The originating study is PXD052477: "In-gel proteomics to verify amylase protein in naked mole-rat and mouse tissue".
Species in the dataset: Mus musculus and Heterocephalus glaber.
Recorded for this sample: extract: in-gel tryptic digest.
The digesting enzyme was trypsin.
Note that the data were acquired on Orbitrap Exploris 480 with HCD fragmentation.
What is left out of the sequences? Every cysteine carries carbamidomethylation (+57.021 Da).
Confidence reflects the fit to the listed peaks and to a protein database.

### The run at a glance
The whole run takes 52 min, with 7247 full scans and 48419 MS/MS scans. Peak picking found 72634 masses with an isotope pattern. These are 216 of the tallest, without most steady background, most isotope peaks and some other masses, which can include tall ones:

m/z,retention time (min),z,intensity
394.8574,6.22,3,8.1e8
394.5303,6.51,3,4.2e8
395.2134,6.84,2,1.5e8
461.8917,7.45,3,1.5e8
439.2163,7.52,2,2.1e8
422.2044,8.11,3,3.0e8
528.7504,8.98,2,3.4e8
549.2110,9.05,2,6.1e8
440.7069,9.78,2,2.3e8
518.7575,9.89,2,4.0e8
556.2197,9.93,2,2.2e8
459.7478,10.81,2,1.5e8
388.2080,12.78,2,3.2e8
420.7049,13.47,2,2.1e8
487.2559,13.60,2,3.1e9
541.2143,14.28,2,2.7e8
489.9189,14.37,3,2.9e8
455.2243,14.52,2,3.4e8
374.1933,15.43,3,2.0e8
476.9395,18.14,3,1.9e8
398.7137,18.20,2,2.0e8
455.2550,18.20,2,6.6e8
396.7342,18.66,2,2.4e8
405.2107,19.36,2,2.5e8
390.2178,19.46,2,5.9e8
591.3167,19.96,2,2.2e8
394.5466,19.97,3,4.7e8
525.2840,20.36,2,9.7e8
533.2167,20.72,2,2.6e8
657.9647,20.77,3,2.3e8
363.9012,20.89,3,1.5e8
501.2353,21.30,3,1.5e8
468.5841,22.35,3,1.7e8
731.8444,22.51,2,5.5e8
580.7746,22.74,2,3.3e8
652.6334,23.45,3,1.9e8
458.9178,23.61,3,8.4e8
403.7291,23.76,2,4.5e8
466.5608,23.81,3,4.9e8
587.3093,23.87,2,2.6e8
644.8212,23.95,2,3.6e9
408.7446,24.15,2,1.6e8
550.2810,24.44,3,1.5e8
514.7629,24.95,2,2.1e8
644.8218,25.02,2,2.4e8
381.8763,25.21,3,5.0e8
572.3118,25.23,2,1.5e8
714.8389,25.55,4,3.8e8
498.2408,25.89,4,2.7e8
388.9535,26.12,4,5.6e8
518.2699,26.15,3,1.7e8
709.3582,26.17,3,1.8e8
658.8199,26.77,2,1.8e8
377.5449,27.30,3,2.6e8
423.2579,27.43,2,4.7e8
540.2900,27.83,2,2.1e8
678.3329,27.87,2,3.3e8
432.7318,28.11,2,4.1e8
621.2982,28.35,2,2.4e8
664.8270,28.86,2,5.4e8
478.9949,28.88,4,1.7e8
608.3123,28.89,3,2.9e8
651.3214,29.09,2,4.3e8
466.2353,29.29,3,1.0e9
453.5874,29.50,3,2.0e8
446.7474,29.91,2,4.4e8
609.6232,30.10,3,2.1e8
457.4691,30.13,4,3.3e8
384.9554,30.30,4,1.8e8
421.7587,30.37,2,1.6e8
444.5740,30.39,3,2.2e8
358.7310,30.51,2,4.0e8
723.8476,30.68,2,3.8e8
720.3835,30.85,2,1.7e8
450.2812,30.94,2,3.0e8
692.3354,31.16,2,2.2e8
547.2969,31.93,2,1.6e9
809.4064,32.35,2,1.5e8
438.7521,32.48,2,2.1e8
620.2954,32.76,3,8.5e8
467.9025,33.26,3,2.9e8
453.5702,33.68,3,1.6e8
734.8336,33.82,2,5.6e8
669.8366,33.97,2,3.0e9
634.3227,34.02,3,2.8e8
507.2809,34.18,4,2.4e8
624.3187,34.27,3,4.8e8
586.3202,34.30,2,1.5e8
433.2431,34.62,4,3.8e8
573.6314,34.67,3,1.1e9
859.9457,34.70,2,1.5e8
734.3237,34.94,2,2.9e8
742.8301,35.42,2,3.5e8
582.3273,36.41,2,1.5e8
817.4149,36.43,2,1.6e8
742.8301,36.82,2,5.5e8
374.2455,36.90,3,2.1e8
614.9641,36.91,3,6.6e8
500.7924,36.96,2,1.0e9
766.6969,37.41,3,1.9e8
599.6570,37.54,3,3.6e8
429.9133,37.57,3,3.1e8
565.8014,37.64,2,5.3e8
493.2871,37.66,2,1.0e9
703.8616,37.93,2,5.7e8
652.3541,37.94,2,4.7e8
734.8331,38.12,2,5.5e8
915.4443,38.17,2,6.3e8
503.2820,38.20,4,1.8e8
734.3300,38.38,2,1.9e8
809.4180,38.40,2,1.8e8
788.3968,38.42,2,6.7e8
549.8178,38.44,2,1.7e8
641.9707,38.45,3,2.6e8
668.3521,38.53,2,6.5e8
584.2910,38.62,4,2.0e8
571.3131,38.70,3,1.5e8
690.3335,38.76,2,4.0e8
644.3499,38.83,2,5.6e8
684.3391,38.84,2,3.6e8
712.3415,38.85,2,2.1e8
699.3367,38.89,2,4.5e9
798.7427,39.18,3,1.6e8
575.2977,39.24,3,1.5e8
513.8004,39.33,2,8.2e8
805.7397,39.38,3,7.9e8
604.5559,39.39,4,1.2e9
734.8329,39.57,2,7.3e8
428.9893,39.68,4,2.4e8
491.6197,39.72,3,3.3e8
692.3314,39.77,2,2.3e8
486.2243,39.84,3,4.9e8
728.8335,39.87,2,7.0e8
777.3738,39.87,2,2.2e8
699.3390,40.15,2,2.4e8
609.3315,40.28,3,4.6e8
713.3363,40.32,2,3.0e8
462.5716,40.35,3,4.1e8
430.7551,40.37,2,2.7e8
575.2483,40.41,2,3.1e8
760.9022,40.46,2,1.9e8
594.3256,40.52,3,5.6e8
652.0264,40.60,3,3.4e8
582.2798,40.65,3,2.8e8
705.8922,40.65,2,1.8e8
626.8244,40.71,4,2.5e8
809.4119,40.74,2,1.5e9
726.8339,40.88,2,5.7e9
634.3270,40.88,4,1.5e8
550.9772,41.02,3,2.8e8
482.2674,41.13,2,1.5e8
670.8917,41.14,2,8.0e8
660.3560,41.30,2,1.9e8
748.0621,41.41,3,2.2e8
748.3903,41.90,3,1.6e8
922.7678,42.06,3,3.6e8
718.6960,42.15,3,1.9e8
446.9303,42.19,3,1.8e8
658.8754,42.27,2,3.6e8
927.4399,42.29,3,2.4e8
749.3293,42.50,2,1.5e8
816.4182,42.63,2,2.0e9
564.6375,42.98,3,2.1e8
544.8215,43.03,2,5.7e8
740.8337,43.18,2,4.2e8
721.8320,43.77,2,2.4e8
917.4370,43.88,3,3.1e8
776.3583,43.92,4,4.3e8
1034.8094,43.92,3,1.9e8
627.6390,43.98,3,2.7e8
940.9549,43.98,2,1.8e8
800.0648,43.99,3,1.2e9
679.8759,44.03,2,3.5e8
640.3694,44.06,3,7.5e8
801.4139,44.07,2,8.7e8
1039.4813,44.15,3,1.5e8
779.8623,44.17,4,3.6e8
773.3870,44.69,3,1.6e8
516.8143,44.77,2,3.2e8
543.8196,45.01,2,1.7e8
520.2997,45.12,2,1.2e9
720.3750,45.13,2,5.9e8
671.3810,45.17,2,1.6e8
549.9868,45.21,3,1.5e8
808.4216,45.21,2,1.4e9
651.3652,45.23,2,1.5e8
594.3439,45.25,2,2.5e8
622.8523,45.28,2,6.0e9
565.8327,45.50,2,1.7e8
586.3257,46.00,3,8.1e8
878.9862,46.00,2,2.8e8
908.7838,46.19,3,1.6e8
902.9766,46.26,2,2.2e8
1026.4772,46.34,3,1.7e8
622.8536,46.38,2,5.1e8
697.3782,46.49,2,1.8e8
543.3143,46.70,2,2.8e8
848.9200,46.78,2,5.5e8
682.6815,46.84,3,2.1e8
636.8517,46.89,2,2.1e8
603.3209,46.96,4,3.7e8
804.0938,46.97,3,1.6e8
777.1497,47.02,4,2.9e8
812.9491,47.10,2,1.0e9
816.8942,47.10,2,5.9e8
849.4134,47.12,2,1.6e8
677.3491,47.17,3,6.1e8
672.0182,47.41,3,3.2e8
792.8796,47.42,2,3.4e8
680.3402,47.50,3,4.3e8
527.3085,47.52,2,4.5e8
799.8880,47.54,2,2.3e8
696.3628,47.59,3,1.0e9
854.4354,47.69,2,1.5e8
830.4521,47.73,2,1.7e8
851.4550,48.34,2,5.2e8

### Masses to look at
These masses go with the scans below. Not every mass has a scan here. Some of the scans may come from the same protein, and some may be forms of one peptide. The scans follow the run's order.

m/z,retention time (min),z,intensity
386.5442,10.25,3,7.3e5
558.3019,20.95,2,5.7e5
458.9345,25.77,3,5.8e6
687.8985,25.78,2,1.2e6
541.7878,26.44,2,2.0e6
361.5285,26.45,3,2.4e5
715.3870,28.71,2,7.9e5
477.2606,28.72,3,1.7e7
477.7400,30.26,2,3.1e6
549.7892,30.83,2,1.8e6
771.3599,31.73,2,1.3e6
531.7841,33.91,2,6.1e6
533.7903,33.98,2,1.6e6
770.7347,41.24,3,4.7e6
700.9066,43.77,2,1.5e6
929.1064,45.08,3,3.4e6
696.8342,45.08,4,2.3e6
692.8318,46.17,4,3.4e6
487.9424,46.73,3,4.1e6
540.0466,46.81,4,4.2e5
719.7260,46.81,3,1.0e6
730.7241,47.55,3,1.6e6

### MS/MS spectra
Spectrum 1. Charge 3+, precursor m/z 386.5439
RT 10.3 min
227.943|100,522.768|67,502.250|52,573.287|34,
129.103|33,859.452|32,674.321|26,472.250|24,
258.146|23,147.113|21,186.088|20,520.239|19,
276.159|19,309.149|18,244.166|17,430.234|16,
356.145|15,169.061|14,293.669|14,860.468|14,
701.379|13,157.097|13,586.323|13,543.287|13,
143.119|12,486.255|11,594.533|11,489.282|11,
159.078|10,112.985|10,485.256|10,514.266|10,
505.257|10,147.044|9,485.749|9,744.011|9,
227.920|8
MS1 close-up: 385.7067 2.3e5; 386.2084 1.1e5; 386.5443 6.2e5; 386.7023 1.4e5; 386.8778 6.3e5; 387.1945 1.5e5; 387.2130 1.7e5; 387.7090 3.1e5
Peak labels:
522.768 y10^2
502.250 y4
573.287 y5
129.103 y1-18
859.452 y8
258.146 y2-18
147.113 y1
186.088 internal GQ
276.159 y2
430.234 y8^2
356.145 internal PEE
701.379 y6
143.119 a2
159.078 internal GT
485.256 y9-18^2
514.266 y10-17^2
485.749 y9-17^2
Interpretation: IGQGTKAPEEK
Estimated confidence: 99%
From: Protein kinase C beta type (Prkcb, P68404, Mus musculus)

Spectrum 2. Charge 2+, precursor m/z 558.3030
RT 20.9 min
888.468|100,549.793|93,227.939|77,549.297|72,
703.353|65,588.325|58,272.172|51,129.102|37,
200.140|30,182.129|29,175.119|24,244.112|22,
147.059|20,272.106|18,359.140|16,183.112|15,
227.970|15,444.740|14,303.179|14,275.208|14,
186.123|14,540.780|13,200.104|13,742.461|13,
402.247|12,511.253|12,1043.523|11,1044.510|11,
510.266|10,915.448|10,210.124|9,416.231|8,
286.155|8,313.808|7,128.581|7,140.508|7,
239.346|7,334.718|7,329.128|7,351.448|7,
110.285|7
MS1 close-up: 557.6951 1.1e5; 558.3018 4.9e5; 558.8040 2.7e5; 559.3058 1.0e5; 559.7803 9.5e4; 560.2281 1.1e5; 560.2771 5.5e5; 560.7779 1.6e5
Peak labels:
888.468 y7
549.793 parent-17^2
549.297 parent-18^2
703.353 y5
588.325 y4
200.140 a2
175.119 y1
444.740 y7^2
303.179 y2
186.123 internal GK
402.247 y3
511.253 b5-17
510.266 b5-18
210.124 b2-18
416.231 y6^2
286.155 y2-17
Interpretation: QVGKDWVQR
Estimated confidence: 99%
From: Cholesterol 24-hydroxylase (Cyp46a1, Q9WVK8, Mus musculus)

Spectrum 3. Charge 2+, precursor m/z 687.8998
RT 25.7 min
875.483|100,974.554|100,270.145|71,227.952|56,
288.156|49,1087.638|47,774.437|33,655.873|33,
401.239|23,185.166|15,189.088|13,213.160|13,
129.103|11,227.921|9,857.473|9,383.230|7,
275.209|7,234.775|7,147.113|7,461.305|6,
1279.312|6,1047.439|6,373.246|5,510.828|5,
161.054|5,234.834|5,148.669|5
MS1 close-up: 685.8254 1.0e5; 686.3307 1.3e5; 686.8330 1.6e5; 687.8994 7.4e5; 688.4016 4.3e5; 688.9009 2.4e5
Peak labels:
875.483 y8
974.554 y9
270.145 b3-18
288.156 b3
1087.638 y10
774.437 y7
401.239 b4
185.166 internal VI-28
189.088 b2
213.160 internal VI
129.103 y1-18
857.473 y8-18
383.230 b4-18
275.209 y2
147.113 y1
461.305 y4
373.246 a4
Interpretation: TSVIVTSPESVKK
Estimated confidence: 99%
From: Cholesterol 24-hydroxylase (Cyp46a1, Q9WVK8, Mus musculus)

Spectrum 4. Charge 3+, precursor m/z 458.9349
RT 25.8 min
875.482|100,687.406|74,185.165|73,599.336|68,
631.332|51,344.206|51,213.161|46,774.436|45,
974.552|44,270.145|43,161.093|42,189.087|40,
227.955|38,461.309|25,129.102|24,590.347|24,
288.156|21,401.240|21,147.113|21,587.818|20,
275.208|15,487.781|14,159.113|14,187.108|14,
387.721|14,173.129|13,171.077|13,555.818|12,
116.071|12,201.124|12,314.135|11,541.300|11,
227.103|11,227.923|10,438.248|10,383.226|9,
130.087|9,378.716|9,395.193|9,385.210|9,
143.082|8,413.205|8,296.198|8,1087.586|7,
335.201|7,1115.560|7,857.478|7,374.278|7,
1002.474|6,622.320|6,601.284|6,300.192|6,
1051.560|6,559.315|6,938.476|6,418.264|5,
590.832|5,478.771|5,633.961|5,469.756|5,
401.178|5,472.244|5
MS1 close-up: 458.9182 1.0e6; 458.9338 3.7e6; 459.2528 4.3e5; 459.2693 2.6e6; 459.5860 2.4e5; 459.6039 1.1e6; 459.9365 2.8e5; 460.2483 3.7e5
The same neutral mass as scan 3, at another charge and at about the same time. Shared peaks include scan 3's b3, b4, y1, y2, y4, y7, y8 and y9.
Peak labels:
875.482 y8
687.406 y6
185.165 internal VI-28
344.206 y6^2
213.161 internal VI
774.436 y7
974.552 y9
270.145 b3-18
161.093 a2
189.087 b2
461.309 y4
129.102 y1-18
590.347 y5
288.156 b3
401.240 b4
147.113 y1
275.208 y2
487.781 y9^2
159.113 internal SV-28
187.108 internal SV
387.721 y7^2
173.129 internal VT-28
171.077 b2-18
201.124 internal VT
314.135 internal SPE
541.300 internal PESVK
227.103 internal PE
438.248 y8^2
383.226 b4-18
130.087 y1-17
378.716 y7-18^2
385.210 internal VTSP
413.205 internal PESV
335.201 y6-18^2
857.478 y8-18
374.278 y3
300.192 internal SVI
478.771 y9-18^2
Interpretation: TSVIVTSPESVKK
Estimated confidence: 99%
From: Cholesterol 24-hydroxylase (Cyp46a1, Q9WVK8, Mus musculus)

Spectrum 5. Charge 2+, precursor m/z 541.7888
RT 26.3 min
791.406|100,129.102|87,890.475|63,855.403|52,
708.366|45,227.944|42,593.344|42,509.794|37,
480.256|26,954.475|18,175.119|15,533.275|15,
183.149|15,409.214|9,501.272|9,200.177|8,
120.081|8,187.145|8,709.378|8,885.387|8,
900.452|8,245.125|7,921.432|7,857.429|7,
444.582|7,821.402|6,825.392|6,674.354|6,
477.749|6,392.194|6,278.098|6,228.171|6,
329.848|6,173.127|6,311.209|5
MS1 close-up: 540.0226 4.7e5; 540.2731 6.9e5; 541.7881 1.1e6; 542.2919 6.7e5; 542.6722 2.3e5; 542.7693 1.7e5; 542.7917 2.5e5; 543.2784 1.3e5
Peak labels:
791.406 y7-64
890.475 y8-64
855.403 y7
708.366 y6
593.344 y5
480.256 y4
954.475 y8
175.119 y1
533.275 parent-17^2
409.214 y3
200.177 a2
120.081 immonium F
245.125 y2-17
674.354 b6
392.194 y3-17
228.171 b2
311.209 b3-64
Interpretation: KVM[Oxidation]DLAFSR
Estimated confidence: 99%
From: Cholesterol 24-hydroxylase (Cyp46a1, Q9WVK8, Mus musculus)

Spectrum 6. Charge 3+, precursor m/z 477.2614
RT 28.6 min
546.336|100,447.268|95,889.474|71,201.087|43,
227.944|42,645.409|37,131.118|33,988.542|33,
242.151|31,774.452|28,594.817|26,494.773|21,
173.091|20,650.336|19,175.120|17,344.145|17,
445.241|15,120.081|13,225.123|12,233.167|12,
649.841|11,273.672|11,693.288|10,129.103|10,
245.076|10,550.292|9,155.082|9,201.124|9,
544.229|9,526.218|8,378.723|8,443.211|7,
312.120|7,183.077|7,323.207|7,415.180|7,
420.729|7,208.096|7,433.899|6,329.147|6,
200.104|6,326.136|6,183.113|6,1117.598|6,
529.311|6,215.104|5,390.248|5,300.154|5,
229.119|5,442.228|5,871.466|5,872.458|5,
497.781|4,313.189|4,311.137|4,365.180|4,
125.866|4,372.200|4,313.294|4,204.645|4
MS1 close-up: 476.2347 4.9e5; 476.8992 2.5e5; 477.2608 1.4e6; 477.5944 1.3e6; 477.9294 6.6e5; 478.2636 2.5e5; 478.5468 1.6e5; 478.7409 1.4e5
Peak labels:
546.336 y5
447.268 y4
889.474 y8
201.087 internal AE
645.409 y6
988.542 y9
242.151 b2
774.452 y7
594.817 y11^2
494.773 y9^2
173.091 internal AE-28
650.336 y12-17^2
175.120 y1
344.145 internal EVD
445.241 y8^2
225.123 b2-17
649.841 y12-18^2
273.672 y5^2
245.076 internal DE
550.292 y10-18^2
201.124 internal EV-28
378.723 y7-18^2
183.077 internal AE-18
323.207 y6^2
415.180 internal AEVD
329.147 internal QAE
200.104 internal QA
326.136 internal EVD-18
1117.598 y10
529.311 y5-17
215.104 internal VD
390.248 y3
229.119 internal EV
442.228 b4
871.466 y8-18
872.458 y8-17
313.189 b3
311.137 internal QAE-18
Interpretation: LQAEVDEVVGSKR
Estimated confidence: 99%
From: Cholesterol 24-hydroxylase (Cyp46a1, Q9WVK8, Mus musculus)

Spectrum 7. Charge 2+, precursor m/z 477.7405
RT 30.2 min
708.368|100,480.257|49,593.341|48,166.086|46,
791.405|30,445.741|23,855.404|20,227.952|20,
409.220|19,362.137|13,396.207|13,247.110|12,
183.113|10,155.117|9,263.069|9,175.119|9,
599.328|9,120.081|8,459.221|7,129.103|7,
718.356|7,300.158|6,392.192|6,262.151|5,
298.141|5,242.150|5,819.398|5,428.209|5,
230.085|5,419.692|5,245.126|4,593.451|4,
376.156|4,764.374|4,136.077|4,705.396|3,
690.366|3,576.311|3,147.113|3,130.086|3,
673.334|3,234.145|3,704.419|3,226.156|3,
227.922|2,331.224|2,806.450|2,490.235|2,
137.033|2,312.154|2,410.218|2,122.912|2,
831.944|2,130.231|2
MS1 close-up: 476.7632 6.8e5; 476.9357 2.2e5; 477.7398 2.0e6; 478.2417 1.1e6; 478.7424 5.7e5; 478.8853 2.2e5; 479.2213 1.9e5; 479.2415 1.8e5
Against scan 5, this peptide measures about 128.10 Da lighter. Shared peaks include that scan's y1, y3, y4, y5, y6 and y7.
Peak labels:
708.368 y6
480.257 y4
593.341 y5
791.405 y7-64
445.741 parent-64^2
855.404 y7
409.220 y3
362.137 b3
396.207 y7-64^2
247.110 b2
183.113 b2-64
263.069 internal M[Oxidation]D
175.119 y1
120.081 immonium F
300.158 internal DLA
392.192 y3-17
262.151 y2
298.141 b3-64
428.209 y7^2
419.692 y7-17^2
245.126 y2-17
376.156 internal M[Oxidation]DL
576.311 y5-17
Interpretation: VM[Oxidation]DLAFSR
Estimated confidence: 99%
From: Cholesterol 24-hydroxylase (Cyp46a1, Q9WVK8, Mus musculus)

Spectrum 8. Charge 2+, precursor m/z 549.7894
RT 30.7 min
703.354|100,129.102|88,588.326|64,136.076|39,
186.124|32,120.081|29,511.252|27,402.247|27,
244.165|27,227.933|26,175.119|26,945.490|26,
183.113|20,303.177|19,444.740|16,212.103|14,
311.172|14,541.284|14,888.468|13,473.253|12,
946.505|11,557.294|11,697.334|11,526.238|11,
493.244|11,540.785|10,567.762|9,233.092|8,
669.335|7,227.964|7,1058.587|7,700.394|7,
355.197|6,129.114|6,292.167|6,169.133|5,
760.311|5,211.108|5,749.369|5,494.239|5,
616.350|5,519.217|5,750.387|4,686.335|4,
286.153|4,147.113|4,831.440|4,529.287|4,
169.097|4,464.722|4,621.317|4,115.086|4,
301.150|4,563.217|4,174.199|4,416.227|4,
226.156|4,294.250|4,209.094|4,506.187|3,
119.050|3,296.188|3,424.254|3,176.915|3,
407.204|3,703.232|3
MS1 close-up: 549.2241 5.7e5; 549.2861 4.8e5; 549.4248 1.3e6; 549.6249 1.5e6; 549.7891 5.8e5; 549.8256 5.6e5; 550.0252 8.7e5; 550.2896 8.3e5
Relative to scan 2, this peptide measures about 17.03 Da lighter. The peaks in common include that scan's y1, y2, y3, y4, y5, y6^2, y7 and y7^2.
Peak labels:
703.354 y5
588.326 y4
186.124 internal GK
511.252 b5
402.247 y3
175.119 y1
183.113 a2
303.177 y2
444.740 y7^2
888.468 y7
697.334 b6
493.244 b5-18
540.785 parent-18^2
669.335 a6
129.114 immonium R
211.108 b2
286.153 y2-17
831.440 y6
301.150 internal GKD
416.227 y6^2
Interpretation: [Gln->pyro-Glu]-QVGKDWVQR
Estimated confidence: 99%
From: Cholesterol 24-hydroxylase (Cyp46a1, Q9WVK8, Mus musculus)

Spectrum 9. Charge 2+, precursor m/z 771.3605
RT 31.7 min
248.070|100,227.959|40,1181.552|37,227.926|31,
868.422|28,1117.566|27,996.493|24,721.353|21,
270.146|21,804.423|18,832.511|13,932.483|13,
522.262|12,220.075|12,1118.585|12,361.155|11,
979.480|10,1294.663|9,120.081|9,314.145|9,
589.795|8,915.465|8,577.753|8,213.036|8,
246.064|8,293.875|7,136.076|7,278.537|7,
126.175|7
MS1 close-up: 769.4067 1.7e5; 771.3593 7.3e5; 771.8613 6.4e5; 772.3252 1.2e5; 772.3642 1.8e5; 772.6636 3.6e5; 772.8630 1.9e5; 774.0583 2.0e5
Peak labels:
248.070 b2
1181.552 y10
868.422 y7
1117.566 y10-64
996.493 y8
721.353 y6
804.423 y7-64
932.483 y8-64
522.262 y4
220.075 a2
361.155 b3
1294.663 y11
120.081 immonium F
314.145 internal GQQ
Interpretation: SCIGQQFAQM[Oxidation]EVK
Estimated confidence: 99%
From: Cholesterol 24-hydroxylase (Cyp46a1, Q9WVK8, Mus musculus)

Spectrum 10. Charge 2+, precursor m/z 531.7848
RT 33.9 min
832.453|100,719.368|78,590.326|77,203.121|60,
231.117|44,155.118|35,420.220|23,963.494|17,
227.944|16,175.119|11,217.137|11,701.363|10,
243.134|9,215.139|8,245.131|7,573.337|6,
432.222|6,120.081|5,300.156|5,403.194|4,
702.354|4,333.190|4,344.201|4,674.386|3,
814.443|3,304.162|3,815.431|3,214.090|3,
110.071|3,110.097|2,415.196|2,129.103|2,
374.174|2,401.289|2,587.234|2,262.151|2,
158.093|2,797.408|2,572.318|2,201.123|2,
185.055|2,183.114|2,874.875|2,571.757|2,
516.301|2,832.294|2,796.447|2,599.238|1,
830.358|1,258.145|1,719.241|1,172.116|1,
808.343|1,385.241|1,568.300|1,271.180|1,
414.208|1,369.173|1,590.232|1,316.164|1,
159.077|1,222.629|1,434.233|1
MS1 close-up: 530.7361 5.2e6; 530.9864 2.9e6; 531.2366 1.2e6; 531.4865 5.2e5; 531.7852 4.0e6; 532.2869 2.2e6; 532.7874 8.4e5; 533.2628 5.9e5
Peak labels:
832.453 y8
719.368 y7
590.326 y6
203.121 a2
231.117 b2
420.220 y4
963.494 y9
175.119 y1
217.137 internal ML-28
701.363 y7-18
243.134 internal LE
215.139 internal LE-28
245.131 internal ML
300.156 internal LEG
403.194 y4-17
333.190 y3
344.201 b3
814.443 y8-18
815.431 y8-17
374.174 internal MLE
262.151 y2
158.093 y1-17
572.318 y6-18
201.123 internal IS
183.114 internal IS-18
258.145 internal GIS
316.164 y3-17
159.077 internal SA
Interpretation: VMLEGISASR
Estimated confidence: 99%
From: Cholesterol 24-hydroxylase (Cyp46a1, Q9WVK8, Mus musculus)

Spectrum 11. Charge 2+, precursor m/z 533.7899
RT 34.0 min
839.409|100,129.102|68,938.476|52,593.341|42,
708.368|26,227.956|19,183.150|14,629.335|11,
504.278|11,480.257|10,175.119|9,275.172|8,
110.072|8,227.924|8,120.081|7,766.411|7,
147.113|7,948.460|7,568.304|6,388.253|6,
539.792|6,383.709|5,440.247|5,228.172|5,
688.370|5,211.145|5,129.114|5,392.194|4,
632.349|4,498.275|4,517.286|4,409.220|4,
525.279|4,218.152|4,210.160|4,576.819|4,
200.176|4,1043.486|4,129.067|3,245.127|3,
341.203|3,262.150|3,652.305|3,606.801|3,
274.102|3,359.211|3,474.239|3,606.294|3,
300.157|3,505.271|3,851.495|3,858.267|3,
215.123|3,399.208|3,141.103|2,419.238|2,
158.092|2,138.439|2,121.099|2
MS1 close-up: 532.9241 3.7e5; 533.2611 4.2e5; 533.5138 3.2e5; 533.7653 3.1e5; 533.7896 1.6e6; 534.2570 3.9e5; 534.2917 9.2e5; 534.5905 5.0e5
Against scan 5, the neutral mass is about 16.00 Da lighter. Shared peaks include scan 5's b2, y1, y3, y4, y5 and y6. Shifted by that mass: scan 5's y7 to 839.409, y8 to 938.476.
Peak labels:
839.409 y7
938.476 y8
593.341 y5
708.368 y6
480.257 y4
175.119 y1
120.081 immonium F
228.172 b2
211.145 b2-17
129.114 immonium R
392.194 y3-17
409.220 y3
525.279 parent-17^2
210.160 b2-18
200.176 a2
245.127 y2-17
341.203 b3-18
262.150 y2
359.211 b3
474.239 b4
300.157 internal DLA
158.092 y1-17
Interpretation: KVMDLAFSR
Estimated confidence: 99%
From: Cholesterol 24-hydroxylase (Cyp46a1, Q9WVK8, Mus musculus)

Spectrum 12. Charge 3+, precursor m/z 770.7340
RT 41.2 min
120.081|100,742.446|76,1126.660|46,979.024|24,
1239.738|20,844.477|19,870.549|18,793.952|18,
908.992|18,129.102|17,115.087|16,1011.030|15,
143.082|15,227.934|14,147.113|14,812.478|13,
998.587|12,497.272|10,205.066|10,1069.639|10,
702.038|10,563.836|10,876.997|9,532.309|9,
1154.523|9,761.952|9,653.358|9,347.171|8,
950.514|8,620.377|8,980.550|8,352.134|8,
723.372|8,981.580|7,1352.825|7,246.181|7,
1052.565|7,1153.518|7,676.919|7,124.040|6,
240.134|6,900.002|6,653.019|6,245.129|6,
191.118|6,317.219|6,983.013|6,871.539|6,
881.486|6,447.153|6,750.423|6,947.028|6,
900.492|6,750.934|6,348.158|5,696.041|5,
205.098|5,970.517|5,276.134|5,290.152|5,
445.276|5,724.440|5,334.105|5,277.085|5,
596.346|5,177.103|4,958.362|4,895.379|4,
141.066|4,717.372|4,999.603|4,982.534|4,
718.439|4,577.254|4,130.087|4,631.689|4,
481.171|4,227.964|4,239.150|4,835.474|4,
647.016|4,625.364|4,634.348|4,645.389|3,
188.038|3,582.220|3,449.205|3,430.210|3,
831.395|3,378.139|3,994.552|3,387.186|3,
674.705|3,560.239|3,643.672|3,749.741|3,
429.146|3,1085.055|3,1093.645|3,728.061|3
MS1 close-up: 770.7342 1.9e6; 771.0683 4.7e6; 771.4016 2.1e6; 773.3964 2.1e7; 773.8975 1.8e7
Peak labels:
120.081 immonium F
742.446 y7
1126.660 y11
979.024 y19-64^2
1239.738 y12
844.477 y16^2
870.549 y8
793.952 y15^2
908.992 y17^2
129.102 y1-18
115.087 a2
1011.030 y19^2
143.082 b2
147.113 y1
812.478 y16-64^2
998.587 y9
497.272 internal PLSQA
205.066 internal GM[Oxidation]
1069.639 y10
563.836 y11^2
876.997 y17-64^2
532.309 y5
761.952 y15-64^2
347.171 b4
620.377 y12^2
352.134 internal FGM[Oxidation]
723.372 y20^3
981.580 y9-17
1352.825 y13
246.181 y2
676.919 y13^2
900.002 y17-18^2
317.219 y3
750.423 y14^2
900.492 y17-17^2
348.158 internal SM[Oxidation]L
205.098 internal FG
276.134 internal AFG
290.152 b3
445.276 y4
724.440 y7-18
334.105 internal GM[Oxidation]E
277.085 internal M[Oxidation]E
177.103 internal FG-28
958.362 b9
718.439 y14-64^2
130.087 y1-17
835.474 y16-18^2
645.389 y6
449.205 internal TSM[Oxidation]L
430.210 b5-64
Interpretation: AAFGM[Oxidation]ETSM[Oxidation]LLGAQKPLSQAVK
Estimated confidence: 99%
From: Cholesterol 24-hydroxylase (Cyp46a1, Q9WVK8, Mus musculus)

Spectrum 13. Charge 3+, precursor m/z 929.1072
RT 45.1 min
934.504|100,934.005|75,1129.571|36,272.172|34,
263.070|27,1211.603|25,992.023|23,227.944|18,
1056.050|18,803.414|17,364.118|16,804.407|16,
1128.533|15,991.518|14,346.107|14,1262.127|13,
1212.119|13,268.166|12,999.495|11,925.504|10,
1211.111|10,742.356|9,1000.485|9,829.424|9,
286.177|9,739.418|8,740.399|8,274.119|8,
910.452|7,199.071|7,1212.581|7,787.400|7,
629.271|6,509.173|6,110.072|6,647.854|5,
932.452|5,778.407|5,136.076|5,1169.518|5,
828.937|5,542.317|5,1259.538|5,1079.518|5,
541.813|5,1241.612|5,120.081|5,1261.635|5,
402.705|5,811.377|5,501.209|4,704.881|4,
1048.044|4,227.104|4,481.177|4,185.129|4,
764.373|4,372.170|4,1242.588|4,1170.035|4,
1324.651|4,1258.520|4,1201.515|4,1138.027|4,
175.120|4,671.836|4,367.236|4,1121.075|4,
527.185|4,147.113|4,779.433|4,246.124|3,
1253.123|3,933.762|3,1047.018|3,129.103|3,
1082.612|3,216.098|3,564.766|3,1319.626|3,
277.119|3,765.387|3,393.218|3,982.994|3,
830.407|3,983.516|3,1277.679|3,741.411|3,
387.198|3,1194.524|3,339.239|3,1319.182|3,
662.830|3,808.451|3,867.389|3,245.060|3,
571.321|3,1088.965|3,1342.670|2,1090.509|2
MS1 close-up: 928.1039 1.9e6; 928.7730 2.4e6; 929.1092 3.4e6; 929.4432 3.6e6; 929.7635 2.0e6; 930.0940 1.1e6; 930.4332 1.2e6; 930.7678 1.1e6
Peak labels:
934.504 y17^2+i
934.005 y17^2
1129.571 y20^2
272.172 y2
263.070 b2
1211.603 y21^2+i
992.023 y18^2+i
1056.050 y19^2
364.118 b3
991.518 y18^2
346.107 b3-18
1262.127 y22^2+i
925.504 y17-17^2
1211.111 y21^2
199.071 b2-64
509.173 b4-18
647.854 y12^2
778.407 y14^2
136.076 immonium Y
828.937 y15^2
542.317 y10^2+i
541.813 y10^2
120.081 immonium F
1261.635 y22^2
704.881 y13^2
175.120 y1
1121.075 y20-17^2
527.185 b4
1253.123 y22-17^2
1047.018 y19-18^2
1082.612 y10
982.994 y18-17^2
1277.679 y12-17
245.060 b2-18
Interpretation: M[Oxidation]DTYFEDPLTFNPDRFGPGAPKPR picked at isotope +1
Estimated confidence: 99%
From: Cholesterol 24-hydroxylase (Cyp46a1, Q9WVK8, Mus musculus)

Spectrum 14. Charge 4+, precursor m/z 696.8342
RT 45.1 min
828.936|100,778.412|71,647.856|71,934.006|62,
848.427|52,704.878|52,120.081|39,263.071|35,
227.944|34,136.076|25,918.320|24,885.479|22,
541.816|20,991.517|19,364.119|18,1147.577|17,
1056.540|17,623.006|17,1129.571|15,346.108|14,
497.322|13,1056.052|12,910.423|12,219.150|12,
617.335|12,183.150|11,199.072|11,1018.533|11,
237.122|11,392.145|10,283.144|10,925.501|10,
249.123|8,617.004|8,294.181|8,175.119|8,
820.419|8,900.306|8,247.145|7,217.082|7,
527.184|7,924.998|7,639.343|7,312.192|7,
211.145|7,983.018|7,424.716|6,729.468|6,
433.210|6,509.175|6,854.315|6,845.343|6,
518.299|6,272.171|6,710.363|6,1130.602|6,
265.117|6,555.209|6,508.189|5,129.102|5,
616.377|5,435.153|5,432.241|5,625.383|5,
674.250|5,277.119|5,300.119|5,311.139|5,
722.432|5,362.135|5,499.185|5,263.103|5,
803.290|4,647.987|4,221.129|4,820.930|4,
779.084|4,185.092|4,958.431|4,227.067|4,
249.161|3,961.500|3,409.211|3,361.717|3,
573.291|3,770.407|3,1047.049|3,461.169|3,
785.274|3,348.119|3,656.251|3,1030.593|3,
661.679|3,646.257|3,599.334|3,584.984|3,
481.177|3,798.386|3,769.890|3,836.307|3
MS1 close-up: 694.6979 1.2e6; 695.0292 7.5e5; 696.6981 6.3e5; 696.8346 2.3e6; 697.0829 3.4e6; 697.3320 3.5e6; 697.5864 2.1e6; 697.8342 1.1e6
Peak labels:
828.936 y15^2
778.412 y14^2
647.856 y12^2
934.006 y17^2
704.878 y13^2
120.081 immonium F
263.071 b2
136.076 immonium Y
918.320 b7
885.479 y16^2
541.816 y10^2
991.517 y18^2
364.119 b3
623.006 y17^3
1129.571 y20^2
346.108 b3-18
497.322 y4
1056.052 y19^2
183.150 internal PL-28
199.072 b2-64
237.122 internal TY-28
392.145 internal FED
283.144 internal YF-28
925.501 y17-17^2
249.123 internal TF
294.181 internal PLT-18
175.119 y1
820.419 y15-17^2
900.306 b7-18
217.082 internal DT
527.184 b4
924.998 y17-18^2
639.343 y12-17^2
312.192 internal PLT
211.145 internal PL
509.175 b4-18
272.171 y2
265.117 internal TY
555.209 internal YFED
432.241 y12^3
625.383 y6
674.250 b5
277.119 internal FE
300.119 b3-64
311.139 internal YF
722.432 y7
499.185 a4
803.290 b6
221.129 internal TF-28
249.161 y4^2
361.717 y7^2
785.274 b6-18
646.257 a5
599.334 y11^2
769.890 y14-17^2
Interpretation: M[Oxidation]DTYFEDPLTFNPDRFGPGAPKPR
Estimated confidence: 99%
From: Cholesterol 24-hydroxylase (Cyp46a1, Q9WVK8, Mus musculus)

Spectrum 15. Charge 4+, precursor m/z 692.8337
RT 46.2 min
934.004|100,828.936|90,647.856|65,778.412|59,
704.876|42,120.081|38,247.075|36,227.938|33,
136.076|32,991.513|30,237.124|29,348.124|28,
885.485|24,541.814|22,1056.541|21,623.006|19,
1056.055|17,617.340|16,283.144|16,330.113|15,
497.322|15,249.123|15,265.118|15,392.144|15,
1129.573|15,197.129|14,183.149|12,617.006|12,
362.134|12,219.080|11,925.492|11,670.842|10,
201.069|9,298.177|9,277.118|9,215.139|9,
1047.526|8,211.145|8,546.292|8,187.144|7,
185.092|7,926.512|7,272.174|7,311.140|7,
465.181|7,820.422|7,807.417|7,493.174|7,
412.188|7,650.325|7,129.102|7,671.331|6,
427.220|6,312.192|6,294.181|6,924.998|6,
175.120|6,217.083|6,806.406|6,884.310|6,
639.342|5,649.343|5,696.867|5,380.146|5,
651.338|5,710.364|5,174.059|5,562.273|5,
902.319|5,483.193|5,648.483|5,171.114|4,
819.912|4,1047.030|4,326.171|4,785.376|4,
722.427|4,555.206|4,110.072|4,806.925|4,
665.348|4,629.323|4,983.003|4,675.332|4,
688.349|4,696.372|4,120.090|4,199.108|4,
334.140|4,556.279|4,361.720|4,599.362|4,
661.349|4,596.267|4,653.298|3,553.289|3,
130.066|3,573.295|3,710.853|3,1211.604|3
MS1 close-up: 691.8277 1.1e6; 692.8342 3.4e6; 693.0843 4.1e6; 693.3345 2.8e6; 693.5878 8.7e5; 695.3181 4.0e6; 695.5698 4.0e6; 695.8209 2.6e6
Relative to scan 14, the neutral mass is about 16.00 Da lighter. The peaks in common include scan 14's y13^2, y14^2, y15^2, y16^2, y17^2, y17^3, y18^2 and y20^2. Shifted by that mass: scan 14's b2 to 247.075, b3 to 348.124, b7 to 902.319.
Peak labels:
934.004 y17^2
828.936 y15^2
647.856 y12^2
778.412 y14^2
704.876 y13^2
120.081 immonium F
247.075 b2
136.076 immonium Y
991.513 y18^2
237.124 internal TY-28
348.124 b3
885.485 y16^2
541.814 y10^2
623.006 y17^3
283.144 internal YF-28
330.113 b3-18
497.322 y4
249.123 internal TF
265.118 internal TY
392.144 internal FED
1129.573 y20^2
197.129 internal LT-18
183.149 internal PL-28
362.134 internal DTY-18
219.080 a2
925.492 y17-17^2
277.118 internal FE
215.139 internal LT
1047.526 y19-17^2
211.145 internal PL
187.144 internal LT-28
926.512 y9
272.174 y2
311.140 internal YF
820.422 y15-17^2
493.174 b4-18
412.188 internal TYF
427.220 internal DPLT
312.192 internal PLT
294.181 internal PLT-18
924.998 y17-18^2
175.120 y1
217.083 internal DT
884.310 b7-18
639.342 y12-17^2
380.146 internal DTY
902.319 b7
1047.030 y19-18^2
326.171 internal DPL
722.427 y7
555.206 internal YFED
983.003 y18-17^2
696.372 y13-17^2
361.720 y7^2
661.349 y18^3
Interpretation: MDTYFEDPLTFNPDRFGPGAPKPR
Estimated confidence: 99%
From: Cholesterol 24-hydroxylase (Cyp46a1, Q9WVK8, Mus musculus)

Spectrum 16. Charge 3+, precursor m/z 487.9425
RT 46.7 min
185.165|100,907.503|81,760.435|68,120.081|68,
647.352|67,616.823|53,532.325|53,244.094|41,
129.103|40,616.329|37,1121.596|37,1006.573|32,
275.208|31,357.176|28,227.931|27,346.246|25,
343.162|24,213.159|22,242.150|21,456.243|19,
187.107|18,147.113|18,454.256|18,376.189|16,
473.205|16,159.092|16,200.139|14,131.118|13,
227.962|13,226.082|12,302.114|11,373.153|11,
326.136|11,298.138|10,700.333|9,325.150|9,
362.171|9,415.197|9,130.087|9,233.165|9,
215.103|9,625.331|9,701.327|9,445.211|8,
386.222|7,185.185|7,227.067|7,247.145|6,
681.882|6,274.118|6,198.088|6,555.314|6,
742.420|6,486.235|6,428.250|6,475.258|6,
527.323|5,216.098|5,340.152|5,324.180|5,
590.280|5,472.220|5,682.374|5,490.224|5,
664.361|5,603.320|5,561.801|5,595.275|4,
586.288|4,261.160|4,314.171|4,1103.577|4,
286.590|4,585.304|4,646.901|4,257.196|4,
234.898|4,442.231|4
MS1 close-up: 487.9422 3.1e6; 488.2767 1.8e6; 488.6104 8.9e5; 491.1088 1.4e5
Peak labels:
185.165 a2
907.503 y7
760.435 y6
120.081 immonium F
647.352 y5
616.823 y10-17^2
532.325 y4
244.094 internal QD
129.103 y1-18
616.329 y10-18^2
1121.596 y9
1006.573 y8
275.208 y2
357.176 internal LQD
346.246 y3
343.162 internal QDV
213.159 b2
242.150 internal LQ
456.243 b4
187.107 internal DV-28
147.113 y1
454.256 y7^2
376.189 internal FLD
159.092 immonium W
200.139 internal AK
302.114 internal DW
373.153 internal DWA
362.171 internal DVF
415.197 internal LDW
130.087 y1-17
233.165 internal FL-28
215.103 internal DV
625.331 y10^2
386.222 internal WAK
247.145 internal VF
681.882 y11^2
274.118 internal DW-28
555.314 b5
742.420 y6-18
486.235 internal LDWA
428.250 a4
475.258 internal DVFL
527.323 a5
216.098 internal QD-28
324.180 y5^2
261.160 internal FL
1103.577 y9-18
257.196 y2-18
Interpretation: VLQDVFLDWAKK
Estimated confidence: 99%
From: Cholesterol 24-hydroxylase (Cyp46a1, Q9WVK8, Mus musculus)

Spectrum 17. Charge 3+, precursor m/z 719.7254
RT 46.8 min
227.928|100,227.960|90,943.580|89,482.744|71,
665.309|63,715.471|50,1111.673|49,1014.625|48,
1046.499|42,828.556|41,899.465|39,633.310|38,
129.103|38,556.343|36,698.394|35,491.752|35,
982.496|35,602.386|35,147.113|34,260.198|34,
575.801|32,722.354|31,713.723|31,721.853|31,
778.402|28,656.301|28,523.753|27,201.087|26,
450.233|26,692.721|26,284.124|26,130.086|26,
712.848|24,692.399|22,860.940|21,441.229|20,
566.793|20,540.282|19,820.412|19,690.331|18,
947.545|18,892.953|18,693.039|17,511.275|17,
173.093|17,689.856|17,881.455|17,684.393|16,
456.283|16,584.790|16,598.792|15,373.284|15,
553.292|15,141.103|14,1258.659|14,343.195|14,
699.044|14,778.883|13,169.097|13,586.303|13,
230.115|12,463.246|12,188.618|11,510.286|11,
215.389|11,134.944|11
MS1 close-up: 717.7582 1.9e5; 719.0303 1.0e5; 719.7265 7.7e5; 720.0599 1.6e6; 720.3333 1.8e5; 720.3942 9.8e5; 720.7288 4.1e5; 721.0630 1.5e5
Peak labels:
943.580 y8
665.309 b12^2
715.471 y6
1111.673 y10
1014.625 y9
1046.499 b9
828.556 y7
899.465 b8
129.103 y1-18
556.343 y10^2
698.394 parent-64^3
982.496 b9-64
602.386 y5
147.113 y1
260.198 y2
722.354 b13^2+i
713.723 parent-18^3
721.853 b13^2
778.402 b14^2
656.301 b12-18^2
523.753 b9^2
201.087 b2
450.233 b8^2
284.124 internal PAD
130.086 y1-17
712.848 b13-18^2
441.229 b8-18^2
820.412 b15-17^2
892.953 b16^2
173.093 a2
881.455 b8-18
456.283 internal ILTQ
598.792 b11-18^2
373.284 y3
141.103 internal PA-28
169.097 internal PA
230.115 internal TQ
Interpretation: EALKRGEDM[Oxidation]PADILTQILK
Estimated confidence: 99%
From: Cholesterol 24-hydroxylase (Cyp46a1, Q9WVK8, Mus musculus)

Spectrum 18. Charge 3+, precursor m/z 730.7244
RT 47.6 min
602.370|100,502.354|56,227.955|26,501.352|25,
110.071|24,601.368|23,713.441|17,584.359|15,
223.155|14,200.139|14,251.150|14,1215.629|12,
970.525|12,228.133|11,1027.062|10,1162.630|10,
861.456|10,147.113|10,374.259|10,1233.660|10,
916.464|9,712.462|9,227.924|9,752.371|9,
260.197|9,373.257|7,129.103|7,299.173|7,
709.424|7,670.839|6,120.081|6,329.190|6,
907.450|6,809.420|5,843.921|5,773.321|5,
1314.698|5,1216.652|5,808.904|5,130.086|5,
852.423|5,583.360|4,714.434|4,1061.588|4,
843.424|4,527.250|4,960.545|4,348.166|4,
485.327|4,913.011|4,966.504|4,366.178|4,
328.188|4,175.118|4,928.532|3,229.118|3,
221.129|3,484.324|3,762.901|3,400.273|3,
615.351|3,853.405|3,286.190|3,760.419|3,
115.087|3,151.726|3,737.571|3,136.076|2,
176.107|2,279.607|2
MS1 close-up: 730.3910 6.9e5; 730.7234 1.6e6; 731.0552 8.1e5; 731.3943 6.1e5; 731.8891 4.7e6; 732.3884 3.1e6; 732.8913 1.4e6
Peak labels:
110.071 immonium H
223.155 a2
251.150 b2
970.525 y16^2
1027.062 y17^2
147.113 y1
916.464 b15^2
752.371 b12^2
260.197 y2
129.103 y1-18
709.424 y12^2
670.839 b11^2
907.450 b15-18^2
843.921 b14-17^2
773.321 b6
808.904 b13^2
130.086 y1-17
852.423 b14^2
843.424 b14-18^2
960.545 y8-18
348.166 b3-18
913.011 y15^2
366.178 b3
136.076 immonium Y
Interpretation: HLDYEDLGRLQYLSQVLK
Estimated confidence: 99%
From: Cholesterol 24-hydroxylase (Cyp46a1, Q9WVK8, Mus musculus)

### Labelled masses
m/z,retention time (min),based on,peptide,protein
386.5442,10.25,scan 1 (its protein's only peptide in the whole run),IGQGTKAPEEK,Prkcb (rests on one peptide)
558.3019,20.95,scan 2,QVGKDWVQR,Cyp46a1
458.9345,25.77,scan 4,TSVIVTSPESVKK,Cyp46a1
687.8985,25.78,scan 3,TSVIVTSPESVKK,Cyp46a1
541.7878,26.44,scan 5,KVM[Oxidation]DLAFSR,Cyp46a1
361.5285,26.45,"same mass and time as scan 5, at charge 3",KVM[Oxidation]DLAFSR,Cyp46a1
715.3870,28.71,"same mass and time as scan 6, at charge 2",LQAEVDEVVGSKR,Cyp46a1
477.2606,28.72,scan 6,LQAEVDEVVGSKR,Cyp46a1
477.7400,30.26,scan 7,VM[Oxidation]DLAFSR,Cyp46a1
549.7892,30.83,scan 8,[Gln->pyro-Glu]-QVGKDWVQR,Cyp46a1
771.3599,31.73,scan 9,SCIGQQFAQM[Oxidation]EVK,Cyp46a1
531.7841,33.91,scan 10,VMLEGISASR,Cyp46a1
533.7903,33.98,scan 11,KVMDLAFSR,Cyp46a1
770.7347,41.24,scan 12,AAFGM[Oxidation]ETSM[Oxidation]LLGAQKPLSQAVK,Cyp46a1
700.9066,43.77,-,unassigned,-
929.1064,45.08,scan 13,M[Oxidation]DTYFEDPLTFNPDRFGPGAPKPR picked at isotope +1,Cyp46a1
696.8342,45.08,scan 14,M[Oxidation]DTYFEDPLTFNPDRFGPGAPKPR,Cyp46a1
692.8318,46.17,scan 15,MDTYFEDPLTFNPDRFGPGAPKPR,Cyp46a1
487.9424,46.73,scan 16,VLQDVFLDWAKK,Cyp46a1
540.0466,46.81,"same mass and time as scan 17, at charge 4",EALKRGEDM[Oxidation]PADILTQILK,Cyp46a1
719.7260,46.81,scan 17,EALKRGEDM[Oxidation]PADILTQILK,Cyp46a1
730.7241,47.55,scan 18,HLDYEDLGRLQYLSQVLK,Cyp46a1

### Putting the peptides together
- Scans 2, 3, 4, 5, 6, 7, 8, 9, 10, 11, 12, 13, 14, 15, 16, 17 and 18: 12 peptides of Cholesterol 24-hydroxylase (Cyp46a1, Q9WVK8, Mus musculus). These scans cover residues 59-70, 83-95, 139-147, 195-226, 252-260, 263-281, 328-358, 401-424 and 436-448 of its 500 residues.